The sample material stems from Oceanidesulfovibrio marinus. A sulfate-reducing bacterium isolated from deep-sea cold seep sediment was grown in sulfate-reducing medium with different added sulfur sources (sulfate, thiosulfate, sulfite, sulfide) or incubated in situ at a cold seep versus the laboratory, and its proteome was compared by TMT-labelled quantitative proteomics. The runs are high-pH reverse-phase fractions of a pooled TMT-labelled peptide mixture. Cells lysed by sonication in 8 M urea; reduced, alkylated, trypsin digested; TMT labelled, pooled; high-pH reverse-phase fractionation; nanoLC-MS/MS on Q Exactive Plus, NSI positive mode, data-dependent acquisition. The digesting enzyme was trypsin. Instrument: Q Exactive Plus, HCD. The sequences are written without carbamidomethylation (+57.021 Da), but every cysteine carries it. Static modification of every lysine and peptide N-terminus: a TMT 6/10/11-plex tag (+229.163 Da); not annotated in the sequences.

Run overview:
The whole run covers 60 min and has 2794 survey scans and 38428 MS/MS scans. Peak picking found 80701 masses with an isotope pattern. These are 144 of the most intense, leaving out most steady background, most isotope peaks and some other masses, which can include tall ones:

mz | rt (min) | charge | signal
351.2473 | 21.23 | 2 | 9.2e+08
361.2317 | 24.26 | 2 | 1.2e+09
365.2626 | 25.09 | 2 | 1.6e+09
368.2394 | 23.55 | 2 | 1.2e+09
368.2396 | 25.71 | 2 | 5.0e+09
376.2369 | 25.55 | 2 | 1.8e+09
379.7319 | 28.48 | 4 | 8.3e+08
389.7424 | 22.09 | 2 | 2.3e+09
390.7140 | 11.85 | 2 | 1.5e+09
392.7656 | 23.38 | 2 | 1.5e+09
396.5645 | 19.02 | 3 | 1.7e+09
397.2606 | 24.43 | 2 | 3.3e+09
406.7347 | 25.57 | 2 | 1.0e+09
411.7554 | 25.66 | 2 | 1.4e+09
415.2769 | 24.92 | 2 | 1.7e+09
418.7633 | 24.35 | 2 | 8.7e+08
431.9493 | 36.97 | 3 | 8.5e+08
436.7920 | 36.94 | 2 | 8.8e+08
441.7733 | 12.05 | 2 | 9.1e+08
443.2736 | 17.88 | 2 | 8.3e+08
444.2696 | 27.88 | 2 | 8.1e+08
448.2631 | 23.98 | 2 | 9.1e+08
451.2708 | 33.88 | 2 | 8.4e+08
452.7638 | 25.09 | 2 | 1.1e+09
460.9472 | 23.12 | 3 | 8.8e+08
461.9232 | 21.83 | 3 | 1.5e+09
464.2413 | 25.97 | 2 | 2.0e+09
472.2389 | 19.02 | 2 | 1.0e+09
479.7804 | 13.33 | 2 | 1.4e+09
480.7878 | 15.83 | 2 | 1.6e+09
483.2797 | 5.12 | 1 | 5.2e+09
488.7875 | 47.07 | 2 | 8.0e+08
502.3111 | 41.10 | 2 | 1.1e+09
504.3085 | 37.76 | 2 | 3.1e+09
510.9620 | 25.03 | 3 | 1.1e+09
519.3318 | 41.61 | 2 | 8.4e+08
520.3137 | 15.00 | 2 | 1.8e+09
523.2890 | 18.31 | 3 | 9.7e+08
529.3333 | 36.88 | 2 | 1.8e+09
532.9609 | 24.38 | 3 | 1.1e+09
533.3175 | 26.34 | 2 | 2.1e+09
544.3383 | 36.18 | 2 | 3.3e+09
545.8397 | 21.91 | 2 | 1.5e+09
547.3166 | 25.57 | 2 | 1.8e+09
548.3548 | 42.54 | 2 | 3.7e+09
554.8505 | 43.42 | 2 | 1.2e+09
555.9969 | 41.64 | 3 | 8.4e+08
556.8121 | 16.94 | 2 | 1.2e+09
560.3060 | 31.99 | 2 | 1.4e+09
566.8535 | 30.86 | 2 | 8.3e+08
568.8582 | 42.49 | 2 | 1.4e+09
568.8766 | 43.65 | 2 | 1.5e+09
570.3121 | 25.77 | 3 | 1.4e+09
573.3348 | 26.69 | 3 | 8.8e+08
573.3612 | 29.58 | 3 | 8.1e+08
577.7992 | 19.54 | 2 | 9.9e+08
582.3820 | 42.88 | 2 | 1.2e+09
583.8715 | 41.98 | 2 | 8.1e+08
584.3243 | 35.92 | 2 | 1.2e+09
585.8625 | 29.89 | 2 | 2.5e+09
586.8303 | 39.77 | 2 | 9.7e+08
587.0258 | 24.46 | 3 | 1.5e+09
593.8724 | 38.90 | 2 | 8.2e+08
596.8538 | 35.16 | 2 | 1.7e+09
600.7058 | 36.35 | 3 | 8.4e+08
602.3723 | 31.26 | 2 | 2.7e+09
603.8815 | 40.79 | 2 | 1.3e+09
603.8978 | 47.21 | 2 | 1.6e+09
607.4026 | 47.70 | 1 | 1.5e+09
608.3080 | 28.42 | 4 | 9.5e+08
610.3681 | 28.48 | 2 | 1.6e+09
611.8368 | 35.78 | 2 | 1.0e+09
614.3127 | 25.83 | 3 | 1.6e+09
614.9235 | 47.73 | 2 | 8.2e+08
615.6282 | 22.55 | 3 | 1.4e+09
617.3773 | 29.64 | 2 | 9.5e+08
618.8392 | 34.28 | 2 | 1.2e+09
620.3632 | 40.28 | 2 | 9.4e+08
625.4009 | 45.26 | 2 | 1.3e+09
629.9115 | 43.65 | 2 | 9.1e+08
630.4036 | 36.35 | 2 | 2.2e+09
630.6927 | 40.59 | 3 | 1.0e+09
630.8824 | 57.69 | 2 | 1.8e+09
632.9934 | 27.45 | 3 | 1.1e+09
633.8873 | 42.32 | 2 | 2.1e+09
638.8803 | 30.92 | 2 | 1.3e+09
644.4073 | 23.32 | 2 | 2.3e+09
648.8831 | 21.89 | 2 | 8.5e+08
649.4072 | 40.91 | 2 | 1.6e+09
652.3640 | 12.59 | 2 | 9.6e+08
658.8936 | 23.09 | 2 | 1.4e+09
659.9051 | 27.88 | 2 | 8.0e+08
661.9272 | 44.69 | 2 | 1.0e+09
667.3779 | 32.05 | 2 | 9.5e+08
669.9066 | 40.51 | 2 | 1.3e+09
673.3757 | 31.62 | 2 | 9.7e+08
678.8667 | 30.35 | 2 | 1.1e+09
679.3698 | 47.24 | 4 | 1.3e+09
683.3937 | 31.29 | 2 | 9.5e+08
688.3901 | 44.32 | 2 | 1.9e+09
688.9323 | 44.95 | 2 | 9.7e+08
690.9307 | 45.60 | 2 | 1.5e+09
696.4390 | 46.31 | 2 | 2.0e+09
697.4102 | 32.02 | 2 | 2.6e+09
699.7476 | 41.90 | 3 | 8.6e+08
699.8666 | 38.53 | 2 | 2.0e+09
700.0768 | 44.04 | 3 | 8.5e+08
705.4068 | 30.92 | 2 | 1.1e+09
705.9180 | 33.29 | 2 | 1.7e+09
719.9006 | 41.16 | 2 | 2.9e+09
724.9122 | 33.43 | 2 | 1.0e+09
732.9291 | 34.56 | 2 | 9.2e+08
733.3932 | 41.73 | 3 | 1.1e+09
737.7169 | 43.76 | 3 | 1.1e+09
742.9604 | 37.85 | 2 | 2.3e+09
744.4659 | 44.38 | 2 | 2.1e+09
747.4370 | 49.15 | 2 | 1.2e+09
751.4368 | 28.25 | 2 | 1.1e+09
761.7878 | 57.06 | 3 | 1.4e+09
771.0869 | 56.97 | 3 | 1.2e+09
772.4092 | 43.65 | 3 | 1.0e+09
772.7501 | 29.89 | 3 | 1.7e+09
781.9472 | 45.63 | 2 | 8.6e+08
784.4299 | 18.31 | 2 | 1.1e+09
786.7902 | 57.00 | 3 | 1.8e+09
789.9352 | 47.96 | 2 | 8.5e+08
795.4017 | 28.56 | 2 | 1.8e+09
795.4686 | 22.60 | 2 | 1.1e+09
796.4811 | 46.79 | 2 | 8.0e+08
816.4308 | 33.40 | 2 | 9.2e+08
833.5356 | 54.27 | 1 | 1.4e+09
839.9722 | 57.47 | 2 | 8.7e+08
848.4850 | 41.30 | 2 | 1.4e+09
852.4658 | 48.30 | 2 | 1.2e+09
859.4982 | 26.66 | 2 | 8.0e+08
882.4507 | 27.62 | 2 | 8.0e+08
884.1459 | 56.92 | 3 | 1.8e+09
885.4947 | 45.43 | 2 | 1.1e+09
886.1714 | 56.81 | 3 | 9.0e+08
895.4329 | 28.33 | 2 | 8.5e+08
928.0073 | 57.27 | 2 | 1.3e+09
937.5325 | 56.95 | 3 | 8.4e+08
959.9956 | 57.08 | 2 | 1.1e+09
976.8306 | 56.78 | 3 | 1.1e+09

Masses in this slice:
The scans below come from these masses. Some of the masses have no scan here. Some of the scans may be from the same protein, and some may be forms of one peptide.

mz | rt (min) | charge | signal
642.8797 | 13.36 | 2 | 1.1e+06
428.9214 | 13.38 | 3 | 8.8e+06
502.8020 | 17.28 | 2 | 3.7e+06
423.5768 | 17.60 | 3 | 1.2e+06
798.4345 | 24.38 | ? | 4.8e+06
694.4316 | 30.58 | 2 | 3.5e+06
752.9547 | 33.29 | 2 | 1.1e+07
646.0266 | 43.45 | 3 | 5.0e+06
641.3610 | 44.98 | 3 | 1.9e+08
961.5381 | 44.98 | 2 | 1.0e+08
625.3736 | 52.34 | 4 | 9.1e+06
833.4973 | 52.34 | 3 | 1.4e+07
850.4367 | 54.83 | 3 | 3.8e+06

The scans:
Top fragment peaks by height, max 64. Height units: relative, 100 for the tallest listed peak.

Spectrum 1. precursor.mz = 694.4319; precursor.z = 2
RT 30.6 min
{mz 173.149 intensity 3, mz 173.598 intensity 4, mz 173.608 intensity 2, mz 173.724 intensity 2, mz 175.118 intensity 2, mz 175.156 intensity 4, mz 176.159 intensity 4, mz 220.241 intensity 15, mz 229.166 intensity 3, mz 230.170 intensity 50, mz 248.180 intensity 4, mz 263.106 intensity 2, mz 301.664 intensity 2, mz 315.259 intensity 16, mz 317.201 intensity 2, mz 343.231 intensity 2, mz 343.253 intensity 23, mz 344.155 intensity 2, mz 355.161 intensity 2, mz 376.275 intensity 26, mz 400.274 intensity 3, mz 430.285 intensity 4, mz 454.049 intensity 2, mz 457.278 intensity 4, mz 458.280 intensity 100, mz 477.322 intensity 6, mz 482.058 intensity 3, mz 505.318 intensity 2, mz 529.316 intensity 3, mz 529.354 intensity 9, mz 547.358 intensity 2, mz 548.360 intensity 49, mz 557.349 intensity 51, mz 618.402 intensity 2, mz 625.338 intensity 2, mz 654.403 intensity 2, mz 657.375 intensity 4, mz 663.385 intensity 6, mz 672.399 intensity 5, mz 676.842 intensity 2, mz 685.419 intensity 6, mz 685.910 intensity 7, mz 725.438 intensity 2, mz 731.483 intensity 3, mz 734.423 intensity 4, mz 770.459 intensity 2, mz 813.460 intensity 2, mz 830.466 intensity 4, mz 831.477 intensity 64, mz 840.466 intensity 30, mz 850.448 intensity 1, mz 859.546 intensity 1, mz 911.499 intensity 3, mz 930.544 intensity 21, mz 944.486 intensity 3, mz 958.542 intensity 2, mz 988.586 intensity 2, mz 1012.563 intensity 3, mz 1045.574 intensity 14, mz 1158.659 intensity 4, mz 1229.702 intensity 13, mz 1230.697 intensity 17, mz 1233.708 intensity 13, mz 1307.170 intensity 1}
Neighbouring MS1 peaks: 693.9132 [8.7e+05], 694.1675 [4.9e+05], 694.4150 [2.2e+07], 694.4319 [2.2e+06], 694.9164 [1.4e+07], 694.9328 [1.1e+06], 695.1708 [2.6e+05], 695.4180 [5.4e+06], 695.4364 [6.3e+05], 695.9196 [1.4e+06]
Candidate: LGQELELK (fairly confident)
Source protein: Small ribosomal subunit protein bS1 (DQK91_03295, A0A6P1ZKT8)
Marked peaks: 376.28 y1 +K, 618.40 y3 +EL, 731.48 y4 +L, 988.59 y6 +QE, 343.25 b1 +L, 400.27 b2 +G, 657.38 b4 +QE, 770.46 b5 +L, 315.26 a1, 685.42 p-H2O^2+, 685.91 p-NH3^2+, 230.17 tag ion
Another precursor seems to contribute: IDVPADATK [z=2] - 458.28 b2, 477.32 y2, 548.36 y3, 557.35 b3, 654.40 b4, 663.39 y4, 725.44 b5, 734.42 y5, 831.48 y6, 840.47 b6, 911.50 b7, 930.54 y7, 1045.57 y8

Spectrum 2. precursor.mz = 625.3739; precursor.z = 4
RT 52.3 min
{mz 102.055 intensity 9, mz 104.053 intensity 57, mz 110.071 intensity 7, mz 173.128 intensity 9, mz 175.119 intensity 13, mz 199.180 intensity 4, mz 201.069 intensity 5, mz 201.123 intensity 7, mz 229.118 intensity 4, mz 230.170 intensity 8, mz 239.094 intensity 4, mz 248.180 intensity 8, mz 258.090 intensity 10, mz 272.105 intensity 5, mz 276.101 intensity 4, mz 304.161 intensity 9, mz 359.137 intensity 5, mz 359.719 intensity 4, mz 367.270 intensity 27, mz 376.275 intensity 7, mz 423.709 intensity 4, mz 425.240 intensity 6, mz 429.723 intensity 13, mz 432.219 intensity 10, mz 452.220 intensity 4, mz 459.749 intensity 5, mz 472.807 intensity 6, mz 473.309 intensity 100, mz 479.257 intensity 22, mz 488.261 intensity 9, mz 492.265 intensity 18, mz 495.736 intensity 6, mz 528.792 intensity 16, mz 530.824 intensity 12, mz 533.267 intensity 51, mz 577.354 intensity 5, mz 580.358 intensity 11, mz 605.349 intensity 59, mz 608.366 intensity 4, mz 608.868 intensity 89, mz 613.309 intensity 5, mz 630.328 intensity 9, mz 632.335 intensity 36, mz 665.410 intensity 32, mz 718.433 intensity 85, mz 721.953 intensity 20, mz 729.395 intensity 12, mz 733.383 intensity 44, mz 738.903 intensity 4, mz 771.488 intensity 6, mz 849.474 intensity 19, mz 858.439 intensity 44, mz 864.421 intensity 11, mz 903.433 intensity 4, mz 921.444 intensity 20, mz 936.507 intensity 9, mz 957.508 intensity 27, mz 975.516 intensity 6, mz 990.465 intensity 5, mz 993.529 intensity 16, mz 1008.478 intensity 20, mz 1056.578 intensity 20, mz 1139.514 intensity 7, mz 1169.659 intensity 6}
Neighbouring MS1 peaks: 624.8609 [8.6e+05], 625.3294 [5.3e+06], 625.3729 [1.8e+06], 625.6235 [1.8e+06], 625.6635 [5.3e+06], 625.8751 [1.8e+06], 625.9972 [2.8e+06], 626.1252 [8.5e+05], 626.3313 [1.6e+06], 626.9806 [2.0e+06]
Candidate: VGDEVEVVILGVDPDKK (confident)
Source protein: Small ribosomal subunit protein bS1 (DQK91_03295, A0A6P1ZKT8)
Marked peaks: 376.28 y1 +K, 367.27 y2^2+ +K, 473.31 y4^2+ +PD, 530.82 y5^2+ +D, 580.36 y6^2+ +V, 608.87 y7^2+ +G, 665.41 y8^2+ +L, 721.95 y9^2+ +I, 771.49 y10^2+ +V, 630.33 b4, 729.40 b5 +V, 858.44 b6 +E, 957.51 b7 +V, 1056.58 b8 +V, 1169.66 b9 +I, 102.06 imm(E), 230.17 tag ion

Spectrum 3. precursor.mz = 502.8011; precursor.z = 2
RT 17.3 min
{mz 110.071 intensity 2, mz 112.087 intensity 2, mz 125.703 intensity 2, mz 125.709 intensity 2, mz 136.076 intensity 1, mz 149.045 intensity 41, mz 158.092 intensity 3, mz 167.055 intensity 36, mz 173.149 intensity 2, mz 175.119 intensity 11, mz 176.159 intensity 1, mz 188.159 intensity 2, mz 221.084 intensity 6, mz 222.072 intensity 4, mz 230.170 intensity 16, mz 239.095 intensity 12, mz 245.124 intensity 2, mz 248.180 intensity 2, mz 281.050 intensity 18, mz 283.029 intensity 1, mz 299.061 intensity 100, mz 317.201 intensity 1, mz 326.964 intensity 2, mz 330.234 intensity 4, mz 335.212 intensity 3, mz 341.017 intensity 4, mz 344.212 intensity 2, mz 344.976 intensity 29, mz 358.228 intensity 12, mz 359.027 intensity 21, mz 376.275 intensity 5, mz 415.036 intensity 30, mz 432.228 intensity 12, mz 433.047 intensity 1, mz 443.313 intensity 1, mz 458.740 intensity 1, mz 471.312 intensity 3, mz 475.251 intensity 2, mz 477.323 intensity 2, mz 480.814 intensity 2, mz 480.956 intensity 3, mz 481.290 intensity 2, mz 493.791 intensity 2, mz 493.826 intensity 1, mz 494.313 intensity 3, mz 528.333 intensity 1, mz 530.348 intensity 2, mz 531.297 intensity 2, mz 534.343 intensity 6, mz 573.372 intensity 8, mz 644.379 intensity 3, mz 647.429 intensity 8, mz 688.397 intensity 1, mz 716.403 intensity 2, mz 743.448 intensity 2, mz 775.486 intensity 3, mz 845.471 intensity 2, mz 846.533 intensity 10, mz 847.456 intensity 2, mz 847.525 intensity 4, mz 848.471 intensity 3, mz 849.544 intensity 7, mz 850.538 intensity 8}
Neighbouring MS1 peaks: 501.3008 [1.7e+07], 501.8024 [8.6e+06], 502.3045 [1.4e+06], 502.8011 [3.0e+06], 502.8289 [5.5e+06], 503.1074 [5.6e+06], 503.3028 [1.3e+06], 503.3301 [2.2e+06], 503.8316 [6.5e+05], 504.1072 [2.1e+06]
Candidate: SN(+0.98)VIVSR (fairly confident)
Source protein: Small ribosomal subunit protein bS1 (DQK91_03295, A0A6P1ZKT8)
Marked peaks: 175.12 y1 +R, 573.37 y5, 688.40 y6 +N(+0.98), 317.20 b1 +S, 432.23 b2 +N(+0.98), 531.30 b3 +V, 644.38 b4 +I, 743.45 b5 +V, 158.09 y1-NH3, 245.12 y2-NH3, 493.79 p-H2O^2+, 112.09 imm(R-NH3), 230.17 tag ion

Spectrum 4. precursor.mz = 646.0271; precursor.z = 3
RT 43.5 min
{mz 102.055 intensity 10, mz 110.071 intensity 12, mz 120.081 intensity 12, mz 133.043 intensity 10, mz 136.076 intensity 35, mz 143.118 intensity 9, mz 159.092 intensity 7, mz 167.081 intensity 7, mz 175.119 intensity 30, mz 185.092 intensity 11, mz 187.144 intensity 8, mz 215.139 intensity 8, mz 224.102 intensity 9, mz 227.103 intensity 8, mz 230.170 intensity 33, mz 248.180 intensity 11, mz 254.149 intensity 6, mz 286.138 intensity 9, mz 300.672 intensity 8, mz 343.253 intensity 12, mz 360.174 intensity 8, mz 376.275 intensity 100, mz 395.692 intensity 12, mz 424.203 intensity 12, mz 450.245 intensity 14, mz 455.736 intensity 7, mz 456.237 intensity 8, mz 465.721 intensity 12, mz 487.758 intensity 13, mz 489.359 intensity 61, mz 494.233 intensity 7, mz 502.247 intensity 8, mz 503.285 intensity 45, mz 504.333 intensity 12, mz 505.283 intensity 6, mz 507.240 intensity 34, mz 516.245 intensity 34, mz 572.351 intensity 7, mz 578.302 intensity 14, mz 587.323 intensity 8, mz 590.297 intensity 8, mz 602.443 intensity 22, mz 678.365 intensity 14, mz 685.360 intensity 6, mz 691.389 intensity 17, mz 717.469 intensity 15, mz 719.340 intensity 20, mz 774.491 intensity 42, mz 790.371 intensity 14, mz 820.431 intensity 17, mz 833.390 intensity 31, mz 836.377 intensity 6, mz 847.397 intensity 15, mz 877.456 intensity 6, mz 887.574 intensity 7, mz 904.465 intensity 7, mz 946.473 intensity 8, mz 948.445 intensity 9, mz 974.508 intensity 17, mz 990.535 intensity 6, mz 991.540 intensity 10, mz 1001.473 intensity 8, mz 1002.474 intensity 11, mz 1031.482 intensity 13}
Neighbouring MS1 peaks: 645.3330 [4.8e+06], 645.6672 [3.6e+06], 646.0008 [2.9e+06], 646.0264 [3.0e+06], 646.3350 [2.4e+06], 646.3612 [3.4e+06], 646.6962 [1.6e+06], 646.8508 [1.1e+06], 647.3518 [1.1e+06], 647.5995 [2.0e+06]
Candidate: SSGEEAGTTLGDLLK (confident)
Source protein: Small ribosomal subunit protein bS1 (DQK91_03295, A0A6P1ZKT8)
Marked peaks: 376.28 y1 +K, 489.36 y2 +L, 602.44 y3 +L, 717.47 y4 +D, 774.49 y5 +G, 887.57 y6 +L, 590.30 b4, 719.34 b5 +E, 790.37 b6 +A, 847.40 b7 +G, 948.45 b8 +T, 1031.48 b9-H2O, 286.14 internal LGD, 102.06 imm(E), 230.17 tag ion
Another precursor seems to contribute: LCPPSCGLEIQFQR [z=3] - 175.12 y1, 450.25 y3, 503.29 b2, 578.30 y4, 691.39 y5, 820.43 y6, 990.54 y8, 1001.47 b7

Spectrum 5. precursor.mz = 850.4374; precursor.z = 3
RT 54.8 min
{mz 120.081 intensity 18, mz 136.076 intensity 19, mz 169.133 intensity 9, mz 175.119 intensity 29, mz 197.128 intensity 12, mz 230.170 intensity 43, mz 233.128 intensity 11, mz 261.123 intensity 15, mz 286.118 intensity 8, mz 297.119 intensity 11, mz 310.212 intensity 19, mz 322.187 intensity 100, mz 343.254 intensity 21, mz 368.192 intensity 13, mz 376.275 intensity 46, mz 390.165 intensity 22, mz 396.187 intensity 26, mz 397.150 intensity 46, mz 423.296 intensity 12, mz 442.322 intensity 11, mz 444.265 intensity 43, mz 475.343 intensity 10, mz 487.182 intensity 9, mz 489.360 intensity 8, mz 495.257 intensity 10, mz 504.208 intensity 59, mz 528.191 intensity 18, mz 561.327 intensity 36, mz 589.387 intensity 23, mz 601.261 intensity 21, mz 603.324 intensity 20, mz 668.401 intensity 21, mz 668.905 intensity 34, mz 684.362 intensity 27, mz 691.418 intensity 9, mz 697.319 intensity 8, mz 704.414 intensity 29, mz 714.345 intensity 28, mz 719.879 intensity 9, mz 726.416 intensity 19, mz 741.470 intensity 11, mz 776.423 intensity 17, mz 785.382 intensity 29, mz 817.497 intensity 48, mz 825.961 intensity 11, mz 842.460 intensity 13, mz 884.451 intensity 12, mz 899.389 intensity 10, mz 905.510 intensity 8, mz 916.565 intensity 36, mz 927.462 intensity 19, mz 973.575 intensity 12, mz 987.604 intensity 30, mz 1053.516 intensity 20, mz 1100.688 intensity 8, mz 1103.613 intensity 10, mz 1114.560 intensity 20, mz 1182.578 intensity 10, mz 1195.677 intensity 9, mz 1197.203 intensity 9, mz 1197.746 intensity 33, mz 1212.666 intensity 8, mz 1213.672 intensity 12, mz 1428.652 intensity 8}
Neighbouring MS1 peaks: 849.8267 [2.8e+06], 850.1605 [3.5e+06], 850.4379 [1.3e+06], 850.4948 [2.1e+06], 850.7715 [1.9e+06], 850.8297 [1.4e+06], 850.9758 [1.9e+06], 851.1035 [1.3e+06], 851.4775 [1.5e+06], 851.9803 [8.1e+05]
Candidate: VDLRPVPDMDALVGEEFDFR (fairly confident)
Source protein: Small ribosomal subunit protein bS1 (DQK91_03295, A0A6P1ZKT8)
Marked peaks: 175.12 y1 +R, 322.19 y2 +F, 899.39 y7, 1182.58 y10 +ALV, 1428.65 y12 +MD, 1053.52 y18^2+, 444.27 b2 +VD, 561.33 b8^2+, 684.36 b10^2+ +MD, 719.88 b11^2+ +A, 776.42 b12^2+ +L, 825.96 b13^2+ +V, 1114.56 b18^2+, 120.08 imm(F), 230.17 tag ion

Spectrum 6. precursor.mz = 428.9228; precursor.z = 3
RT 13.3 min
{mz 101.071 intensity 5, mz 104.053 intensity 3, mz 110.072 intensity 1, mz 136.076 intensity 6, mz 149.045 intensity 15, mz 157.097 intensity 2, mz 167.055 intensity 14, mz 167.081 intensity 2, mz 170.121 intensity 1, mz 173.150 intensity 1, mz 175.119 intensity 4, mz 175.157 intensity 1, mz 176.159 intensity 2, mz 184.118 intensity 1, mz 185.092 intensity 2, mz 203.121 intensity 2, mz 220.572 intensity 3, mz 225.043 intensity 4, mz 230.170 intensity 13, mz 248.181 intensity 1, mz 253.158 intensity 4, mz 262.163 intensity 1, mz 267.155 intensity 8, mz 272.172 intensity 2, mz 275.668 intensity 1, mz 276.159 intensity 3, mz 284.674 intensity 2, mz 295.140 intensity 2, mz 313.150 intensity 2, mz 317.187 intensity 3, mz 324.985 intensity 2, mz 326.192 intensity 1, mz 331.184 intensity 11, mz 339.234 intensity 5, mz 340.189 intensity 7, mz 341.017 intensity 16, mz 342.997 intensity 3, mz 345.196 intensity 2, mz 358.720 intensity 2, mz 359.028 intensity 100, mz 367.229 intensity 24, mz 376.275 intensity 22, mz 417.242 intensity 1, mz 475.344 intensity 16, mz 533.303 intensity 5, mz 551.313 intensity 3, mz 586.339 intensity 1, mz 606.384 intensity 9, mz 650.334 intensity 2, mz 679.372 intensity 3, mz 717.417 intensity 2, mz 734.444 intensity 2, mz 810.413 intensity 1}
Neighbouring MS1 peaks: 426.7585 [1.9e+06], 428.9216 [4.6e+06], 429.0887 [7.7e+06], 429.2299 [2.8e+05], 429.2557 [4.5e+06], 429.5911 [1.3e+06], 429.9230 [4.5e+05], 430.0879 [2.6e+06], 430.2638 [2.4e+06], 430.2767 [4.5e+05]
Candidate: HPSQMVK (confident)
Source protein: Small ribosomal subunit protein bS1 (DQK91_03295, A0A6P1ZKT8)
Marked peaks: 376.28 y1 +K, 475.34 y2 +V, 606.38 y3 +M, 734.44 y4 +Q, 367.23 b1 +H, 184.12 b1^2+, 551.31 b3 +PS, 276.16 b3^2+, 679.37 b4 +Q, 340.19 b4^2+, 810.41 b5 +M, 717.42 y4-NH3, 533.30 b3-H2O, 267.16 b3-H2O^2+, 331.18 b4-H2O^2+, 339.23 a1, 295.14 internal PSQ-H2O, 313.15 internal PSQ, 101.07 imm(Q), 104.05 imm(M), 110.07 imm(H), 230.17 tag ion

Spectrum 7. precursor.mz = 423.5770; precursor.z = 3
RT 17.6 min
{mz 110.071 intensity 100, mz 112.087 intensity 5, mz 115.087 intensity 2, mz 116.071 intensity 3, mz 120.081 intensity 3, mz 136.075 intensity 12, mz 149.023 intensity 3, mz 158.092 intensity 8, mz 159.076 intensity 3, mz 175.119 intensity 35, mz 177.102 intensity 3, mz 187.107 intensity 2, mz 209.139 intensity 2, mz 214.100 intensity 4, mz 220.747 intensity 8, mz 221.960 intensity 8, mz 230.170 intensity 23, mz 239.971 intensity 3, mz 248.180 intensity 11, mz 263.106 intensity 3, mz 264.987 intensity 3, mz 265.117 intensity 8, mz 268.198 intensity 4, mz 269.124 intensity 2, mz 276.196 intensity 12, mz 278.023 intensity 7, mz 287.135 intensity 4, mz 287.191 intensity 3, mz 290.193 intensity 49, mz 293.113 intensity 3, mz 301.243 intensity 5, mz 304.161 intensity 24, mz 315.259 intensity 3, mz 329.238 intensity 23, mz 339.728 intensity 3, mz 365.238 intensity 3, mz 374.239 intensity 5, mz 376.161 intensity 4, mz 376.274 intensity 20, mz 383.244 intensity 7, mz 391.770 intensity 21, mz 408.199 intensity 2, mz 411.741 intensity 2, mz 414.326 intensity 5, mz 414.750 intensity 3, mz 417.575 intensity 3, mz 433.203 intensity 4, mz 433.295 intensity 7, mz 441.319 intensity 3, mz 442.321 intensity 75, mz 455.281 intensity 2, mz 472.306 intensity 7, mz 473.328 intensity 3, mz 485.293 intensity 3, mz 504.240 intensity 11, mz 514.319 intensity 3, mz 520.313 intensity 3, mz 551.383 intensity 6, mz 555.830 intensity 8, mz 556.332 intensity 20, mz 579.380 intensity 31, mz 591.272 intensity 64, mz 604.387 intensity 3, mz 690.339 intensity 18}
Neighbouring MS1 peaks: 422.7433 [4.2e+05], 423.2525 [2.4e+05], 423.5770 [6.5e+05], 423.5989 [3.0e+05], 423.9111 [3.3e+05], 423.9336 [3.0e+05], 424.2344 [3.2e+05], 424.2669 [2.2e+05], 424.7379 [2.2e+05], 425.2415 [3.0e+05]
Candidate: VIHVSAEER (confident)
Source protein: Small ribosomal subunit protein bS1 (DQK91_03295, A0A6P1ZKT8)
Marked peaks: 175.12 y1 +R, 304.16 y2 +E, 433.20 y3 +E, 504.24 y4 +A, 591.27 y5 +S, 690.34 y6 +V, 329.24 b1 +V, 442.32 b2 +I, 579.38 b3 +H, 290.19 b3^2+, 339.73 b4^2+ +V, 383.24 b5^2+ +S, 158.09 y1-NH3, 287.14 y2-NH3, 374.24 b5-H2O^2+, 301.24 a1, 414.33 a2, 551.38 a3, 417.58 p-H2O^3+, 159.08 internal SA, 187.11 internal VS, 110.07 imm(H), 112.09 imm(R-NH3), 230.17 tag ion

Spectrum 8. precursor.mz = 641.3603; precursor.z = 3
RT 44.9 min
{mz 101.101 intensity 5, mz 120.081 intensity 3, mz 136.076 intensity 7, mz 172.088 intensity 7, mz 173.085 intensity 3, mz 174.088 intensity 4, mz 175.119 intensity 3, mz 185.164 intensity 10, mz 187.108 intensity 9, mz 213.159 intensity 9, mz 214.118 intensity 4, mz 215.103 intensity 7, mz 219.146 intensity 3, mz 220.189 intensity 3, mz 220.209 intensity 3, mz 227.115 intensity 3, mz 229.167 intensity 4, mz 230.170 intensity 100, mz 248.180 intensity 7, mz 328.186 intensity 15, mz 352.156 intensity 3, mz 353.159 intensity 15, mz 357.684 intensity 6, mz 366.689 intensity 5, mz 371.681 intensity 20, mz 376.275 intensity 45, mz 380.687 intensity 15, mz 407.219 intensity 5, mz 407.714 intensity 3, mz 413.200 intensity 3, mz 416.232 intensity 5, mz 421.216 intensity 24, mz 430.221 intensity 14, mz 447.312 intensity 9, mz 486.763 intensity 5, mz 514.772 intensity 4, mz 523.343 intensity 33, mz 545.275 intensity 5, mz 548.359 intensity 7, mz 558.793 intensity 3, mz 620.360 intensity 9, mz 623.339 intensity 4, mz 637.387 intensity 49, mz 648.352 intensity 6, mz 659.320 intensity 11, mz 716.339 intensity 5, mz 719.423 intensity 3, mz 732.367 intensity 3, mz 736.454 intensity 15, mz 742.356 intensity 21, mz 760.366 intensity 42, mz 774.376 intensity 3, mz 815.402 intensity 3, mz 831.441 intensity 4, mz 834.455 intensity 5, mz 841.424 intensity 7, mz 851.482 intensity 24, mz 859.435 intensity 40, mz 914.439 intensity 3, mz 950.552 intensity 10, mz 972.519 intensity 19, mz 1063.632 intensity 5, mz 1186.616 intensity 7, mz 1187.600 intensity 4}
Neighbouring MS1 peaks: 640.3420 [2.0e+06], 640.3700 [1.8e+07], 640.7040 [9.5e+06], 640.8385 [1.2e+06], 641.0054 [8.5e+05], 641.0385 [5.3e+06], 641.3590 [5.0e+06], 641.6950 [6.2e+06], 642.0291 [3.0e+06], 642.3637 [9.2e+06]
Candidate: ADENTVLVDVNFK (confident)
Source protein: Small ribosomal subunit protein bS1 (DQK91_03295, A0A6P1ZKT8)
Marked peaks: 376.28 y1 +K, 523.34 y2 +F, 637.39 y3 +N, 736.45 y4 +V, 851.48 y5 +D, 950.55 y6 +V, 1063.63 y7 +L, 416.23 b2 +AD, 545.28 b3 +E, 659.32 b4 +N, 760.37 b5 +T, 859.44 b6 +V, 972.52 b7 +L, 1186.62 b9 +VD, 620.36 y3-NH3, 719.42 y4-NH3, 834.46 y5-NH3, 742.36 b5-H2O, 841.42 b6-H2O, 732.37 a5, 831.44 a6, 185.16 internal VL-CO, 187.11 internal VD-CO, 213.16 internal VL, 214.12 internal VN, 215.10 internal VD, 328.19 internal LVD, 120.08 imm(F), 230.17 tag ion

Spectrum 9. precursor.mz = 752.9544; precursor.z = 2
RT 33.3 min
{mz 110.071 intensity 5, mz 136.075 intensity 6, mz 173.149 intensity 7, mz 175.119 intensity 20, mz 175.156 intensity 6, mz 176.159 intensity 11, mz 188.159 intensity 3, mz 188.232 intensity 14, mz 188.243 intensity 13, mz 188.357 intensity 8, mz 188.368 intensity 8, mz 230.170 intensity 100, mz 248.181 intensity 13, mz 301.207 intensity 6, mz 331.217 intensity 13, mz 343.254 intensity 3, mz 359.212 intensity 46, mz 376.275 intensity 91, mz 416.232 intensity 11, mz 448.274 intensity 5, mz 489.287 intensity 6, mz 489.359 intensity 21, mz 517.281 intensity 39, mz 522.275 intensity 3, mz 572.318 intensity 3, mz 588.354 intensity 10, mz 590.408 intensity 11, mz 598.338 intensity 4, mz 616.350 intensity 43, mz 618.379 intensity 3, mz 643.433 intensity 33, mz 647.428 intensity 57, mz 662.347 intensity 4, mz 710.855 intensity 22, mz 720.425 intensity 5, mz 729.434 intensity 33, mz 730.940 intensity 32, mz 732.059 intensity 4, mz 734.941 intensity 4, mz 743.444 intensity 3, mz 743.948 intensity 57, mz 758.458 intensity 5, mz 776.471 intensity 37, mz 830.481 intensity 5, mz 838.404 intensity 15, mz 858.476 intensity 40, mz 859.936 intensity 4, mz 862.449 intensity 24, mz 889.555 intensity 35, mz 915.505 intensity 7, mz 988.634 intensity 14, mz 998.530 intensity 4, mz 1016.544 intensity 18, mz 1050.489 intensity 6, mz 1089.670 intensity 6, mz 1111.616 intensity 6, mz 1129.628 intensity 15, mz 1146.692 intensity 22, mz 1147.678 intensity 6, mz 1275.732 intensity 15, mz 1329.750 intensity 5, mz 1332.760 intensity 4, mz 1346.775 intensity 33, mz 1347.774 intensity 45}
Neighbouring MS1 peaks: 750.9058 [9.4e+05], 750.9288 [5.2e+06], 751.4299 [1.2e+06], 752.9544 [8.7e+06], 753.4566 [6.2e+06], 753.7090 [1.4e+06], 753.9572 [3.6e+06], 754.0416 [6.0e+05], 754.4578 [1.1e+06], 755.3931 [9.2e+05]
Candidate: EGTVLEGTIK (confident)
Source protein: Small ribosomal subunit protein bS1 (DQK91_03295, A0A6P1ZKT8)
Marked peaks: 376.28 y1 +K, 489.36 y2 +I, 590.41 y3 +T, 647.43 y4 +G, 776.47 y5 +E, 889.56 y6 +L, 1089.67 y8 +TV, 1146.69 y9 +G, 359.21 b1 +E, 416.23 b2 +G, 517.28 b3 +T, 616.35 b4 +V, 729.43 b5 +L, 858.48 b6 +E, 915.51 b7 +G, 1016.54 b8 +T, 1129.63 b9 +I, 758.46 y5-H2O, 598.34 b4-H2O, 998.53 b8-H2O, 1111.62 b9-H2O, 331.22 a1, 489.29 a3, 588.35 a4, 830.48 a6, 743.95 p-H2O^2+, 230.17 tag ion

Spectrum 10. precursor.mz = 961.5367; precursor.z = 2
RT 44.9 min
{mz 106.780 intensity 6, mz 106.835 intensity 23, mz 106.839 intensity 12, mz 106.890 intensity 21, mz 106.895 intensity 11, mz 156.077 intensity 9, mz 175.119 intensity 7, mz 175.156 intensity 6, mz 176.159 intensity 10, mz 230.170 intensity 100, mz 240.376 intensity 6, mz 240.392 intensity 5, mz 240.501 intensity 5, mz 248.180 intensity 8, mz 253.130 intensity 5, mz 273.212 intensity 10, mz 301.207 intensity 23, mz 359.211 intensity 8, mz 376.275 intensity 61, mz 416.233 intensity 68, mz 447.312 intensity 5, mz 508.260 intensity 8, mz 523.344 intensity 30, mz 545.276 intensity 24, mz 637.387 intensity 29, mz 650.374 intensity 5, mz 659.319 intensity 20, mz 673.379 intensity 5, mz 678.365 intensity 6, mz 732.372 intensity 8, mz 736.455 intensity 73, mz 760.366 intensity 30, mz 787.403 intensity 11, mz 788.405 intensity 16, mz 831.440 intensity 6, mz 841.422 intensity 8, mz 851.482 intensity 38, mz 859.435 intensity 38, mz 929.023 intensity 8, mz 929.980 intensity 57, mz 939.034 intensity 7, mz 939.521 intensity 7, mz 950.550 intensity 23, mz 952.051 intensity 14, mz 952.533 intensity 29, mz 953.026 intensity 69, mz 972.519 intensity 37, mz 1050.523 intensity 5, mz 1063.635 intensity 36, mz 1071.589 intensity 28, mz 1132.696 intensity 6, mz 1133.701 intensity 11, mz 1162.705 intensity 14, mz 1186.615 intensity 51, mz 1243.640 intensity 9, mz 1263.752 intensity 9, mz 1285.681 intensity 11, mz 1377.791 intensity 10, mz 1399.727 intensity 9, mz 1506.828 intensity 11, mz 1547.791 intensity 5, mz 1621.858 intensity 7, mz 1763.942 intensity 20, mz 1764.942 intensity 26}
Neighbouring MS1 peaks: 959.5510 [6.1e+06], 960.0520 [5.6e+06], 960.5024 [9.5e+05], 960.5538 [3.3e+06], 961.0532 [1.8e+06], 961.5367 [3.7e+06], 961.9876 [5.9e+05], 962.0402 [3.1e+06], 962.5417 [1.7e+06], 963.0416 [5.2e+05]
Same neutral mass as scan 8, in a different charge state and at about the same time. Recurring here: scan 8's b9, y1, y2, y3, y4, y5, y6 and y7.
Candidate: ADENTVLVDVNFK (confident)
Source protein: Small ribosomal subunit protein bS1 (DQK91_03295, A0A6P1ZKT8)
Marked peaks: 376.28 y1 +K, 523.34 y2 +F, 637.39 y3 +N, 736.46 y4 +V, 851.48 y5 +D, 950.55 y6 +V, 1063.64 y7 +L, 1162.71 y8 +V, 1263.75 y9 +T, 1377.79 y10 +N, 1506.83 y11 +E, 1621.86 y12 +D, 301.21 b1 +A, 416.23 b2 +D, 545.28 b3 +E, 659.32 b4 +N, 760.37 b5 +T, 859.44 b6 +V, 972.52 b7 +L, 1071.59 b8 +V, 1186.62 b9 +D, 1285.68 b10 +V, 1399.73 b11 +N, 841.42 b6-H2O, 273.21 a1, 732.37 a5, 831.44 a6, 952.53 p-H2O^2+, 953.03 p-NH3^2+, 230.17 tag ion

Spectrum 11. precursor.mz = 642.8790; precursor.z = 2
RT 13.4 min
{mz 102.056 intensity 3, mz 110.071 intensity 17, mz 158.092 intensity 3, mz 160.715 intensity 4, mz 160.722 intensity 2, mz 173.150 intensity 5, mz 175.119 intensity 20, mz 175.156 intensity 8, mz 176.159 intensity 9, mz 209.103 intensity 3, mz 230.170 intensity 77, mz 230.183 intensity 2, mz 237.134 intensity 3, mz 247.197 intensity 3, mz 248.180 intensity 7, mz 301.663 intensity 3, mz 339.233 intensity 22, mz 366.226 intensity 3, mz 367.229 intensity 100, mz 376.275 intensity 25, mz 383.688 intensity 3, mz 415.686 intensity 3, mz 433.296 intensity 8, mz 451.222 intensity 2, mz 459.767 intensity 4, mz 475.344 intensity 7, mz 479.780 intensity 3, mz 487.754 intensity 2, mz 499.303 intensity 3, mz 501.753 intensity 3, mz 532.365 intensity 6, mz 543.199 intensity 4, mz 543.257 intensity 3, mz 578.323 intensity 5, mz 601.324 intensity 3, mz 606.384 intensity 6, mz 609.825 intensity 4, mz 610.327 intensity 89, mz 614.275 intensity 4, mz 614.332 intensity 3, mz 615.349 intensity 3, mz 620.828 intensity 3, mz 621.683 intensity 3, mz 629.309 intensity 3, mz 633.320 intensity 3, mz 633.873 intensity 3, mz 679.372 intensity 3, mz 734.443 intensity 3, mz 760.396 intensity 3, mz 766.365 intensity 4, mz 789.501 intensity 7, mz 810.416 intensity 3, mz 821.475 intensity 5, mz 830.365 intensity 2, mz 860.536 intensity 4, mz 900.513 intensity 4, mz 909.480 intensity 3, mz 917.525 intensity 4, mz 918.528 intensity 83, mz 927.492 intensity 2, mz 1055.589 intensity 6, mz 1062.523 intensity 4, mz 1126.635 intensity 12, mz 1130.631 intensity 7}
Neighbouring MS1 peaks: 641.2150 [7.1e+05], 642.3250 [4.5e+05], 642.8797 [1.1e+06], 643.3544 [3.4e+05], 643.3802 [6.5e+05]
Same neutral mass as scan 6, in a different charge state and at about the same time. Shared peaks include scan 6's b1, b4, b5, y1, y2, y3 and y4.
Candidate: HPSQMVK (confident)
Source protein: Small ribosomal subunit protein bS1 (DQK91_03295, A0A6P1ZKT8)
Marked peaks: 376.28 y1 +K, 475.34 y2 +V, 606.38 y3 +M, 734.44 y4 +Q, 821.48 y5 +S, 918.53 y6 +P, 459.77 y6^2+, 367.23 b1 +H, 679.37 b4 +PSQ, 810.42 b5 +M, 909.48 b6 +V, 900.51 y6-H2O, 339.23 a1, 633.87 p-H2O^2+, 543.26 internal PSQMV, 110.07 imm(H), 230.17 tag ion

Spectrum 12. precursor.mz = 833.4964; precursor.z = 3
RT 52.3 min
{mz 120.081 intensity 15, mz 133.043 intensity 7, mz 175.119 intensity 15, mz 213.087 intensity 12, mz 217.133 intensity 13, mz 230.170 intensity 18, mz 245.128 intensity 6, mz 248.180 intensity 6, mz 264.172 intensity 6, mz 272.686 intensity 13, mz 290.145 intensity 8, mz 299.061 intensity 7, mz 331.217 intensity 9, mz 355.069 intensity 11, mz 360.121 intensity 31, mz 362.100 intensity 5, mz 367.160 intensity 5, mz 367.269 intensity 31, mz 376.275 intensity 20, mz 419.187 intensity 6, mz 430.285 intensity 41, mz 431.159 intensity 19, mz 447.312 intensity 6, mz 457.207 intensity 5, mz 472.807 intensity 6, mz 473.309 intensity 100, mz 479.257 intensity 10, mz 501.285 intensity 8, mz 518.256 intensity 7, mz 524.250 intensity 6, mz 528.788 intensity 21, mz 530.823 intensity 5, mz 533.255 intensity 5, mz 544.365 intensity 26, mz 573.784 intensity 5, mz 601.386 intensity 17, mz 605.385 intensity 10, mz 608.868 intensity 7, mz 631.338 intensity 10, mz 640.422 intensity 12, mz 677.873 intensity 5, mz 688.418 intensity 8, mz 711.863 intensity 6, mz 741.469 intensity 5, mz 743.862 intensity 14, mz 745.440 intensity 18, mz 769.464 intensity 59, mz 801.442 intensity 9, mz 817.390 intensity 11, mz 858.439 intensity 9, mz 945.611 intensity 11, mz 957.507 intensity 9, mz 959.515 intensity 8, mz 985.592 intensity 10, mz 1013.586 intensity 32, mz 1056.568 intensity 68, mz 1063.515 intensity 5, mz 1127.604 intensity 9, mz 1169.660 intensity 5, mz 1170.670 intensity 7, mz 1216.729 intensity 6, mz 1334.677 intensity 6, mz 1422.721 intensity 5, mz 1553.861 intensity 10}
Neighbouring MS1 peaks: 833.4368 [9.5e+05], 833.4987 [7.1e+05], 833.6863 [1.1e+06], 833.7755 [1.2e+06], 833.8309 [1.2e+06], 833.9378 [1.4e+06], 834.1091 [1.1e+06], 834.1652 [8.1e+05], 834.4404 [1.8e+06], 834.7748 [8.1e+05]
Same neutral mass as scan 2, at another charge and at about the same time. The peaks in common include scan 2's b7, b8, b9, y1, y2^2+, y4^2+, y5^2+ and y7^2+.
Candidate: VGDEVEVVILGVDPDKK (confident)
Source protein: Small ribosomal subunit protein bS1 (DQK91_03295, A0A6P1ZKT8)
Marked peaks: 376.28 y1 +K, 367.27 y2^2+ +K, 945.61 y4 +PD, 473.31 y4^2+, 530.82 y5^2+ +D, 1216.73 y7 +GV, 608.87 y7^2+, 501.29 b3 +VGD, 858.44 b6 +EVE, 957.51 b7 +V, 1056.57 b8 +V, 1169.66 b9 +I, 1553.86 b13, 230.17 tag ion, 1170.67 b9 isotope
Another precursor seems to contribute: TVPIEPFPDM(+15.99)APGTGIIVEDR [z=3] - 175.12 y1, 290.15 y2, 419.19 y3, 430.29 b2, 518.26 y4, 631.34 y5, 640.42 b4, 769.46 b5, 801.44 y7, 959.52 y9, 1013.59 b7, 1127.60 y11

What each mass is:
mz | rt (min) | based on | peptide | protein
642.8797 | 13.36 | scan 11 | HPSQMVK | Small ribosomal subunit protein bS1 (A0A6P1ZKT8)
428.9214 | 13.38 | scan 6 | HPSQMVK | Small ribosomal subunit protein bS1 (A0A6P1ZKT8)
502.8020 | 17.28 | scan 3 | SN(+0.98)VIVSR | Small ribosomal subunit protein bS1 (A0A6P1ZKT8)
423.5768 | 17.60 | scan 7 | VIHVSAEER | Small ribosomal subunit protein bS1 (A0A6P1ZKT8)
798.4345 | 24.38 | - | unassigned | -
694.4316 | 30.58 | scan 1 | LGQELELK | Small ribosomal subunit protein bS1 (A0A6P1ZKT8)
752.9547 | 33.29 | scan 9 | EGTVLEGTIK | Small ribosomal subunit protein bS1 (A0A6P1ZKT8)
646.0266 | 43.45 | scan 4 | SSGEEAGTTLGDLLK | Small ribosomal subunit protein bS1 (A0A6P1ZKT8)
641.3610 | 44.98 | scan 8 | ADENTVLVDVNFK | Small ribosomal subunit protein bS1 (A0A6P1ZKT8)
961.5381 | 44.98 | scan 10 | ADENTVLVDVNFK | Small ribosomal subunit protein bS1 (A0A6P1ZKT8)
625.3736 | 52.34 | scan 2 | VGDEVEVVILGVDPDKK | Small ribosomal subunit protein bS1 (A0A6P1ZKT8)
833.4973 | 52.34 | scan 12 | VGDEVEVVILGVDPDKK | Small ribosomal subunit protein bS1 (A0A6P1ZKT8)
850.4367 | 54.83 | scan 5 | VDLRPVPDMDALVGEEFDFR | Small ribosomal subunit protein bS1 (A0A6P1ZKT8)

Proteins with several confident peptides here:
- Scans 1, 2, 3, 4, 5, 6, 7, 8, 9, 10, 11 and 12: 9 peptides of Small ribosomal subunit protein bS1 (DQK91_03295, A0A6P1ZKT8). These scans cover residues 47-59, 152-171, 180-186, 253-260, 333-356, 379-388, 521-529 and 552-566 of its 575 residues.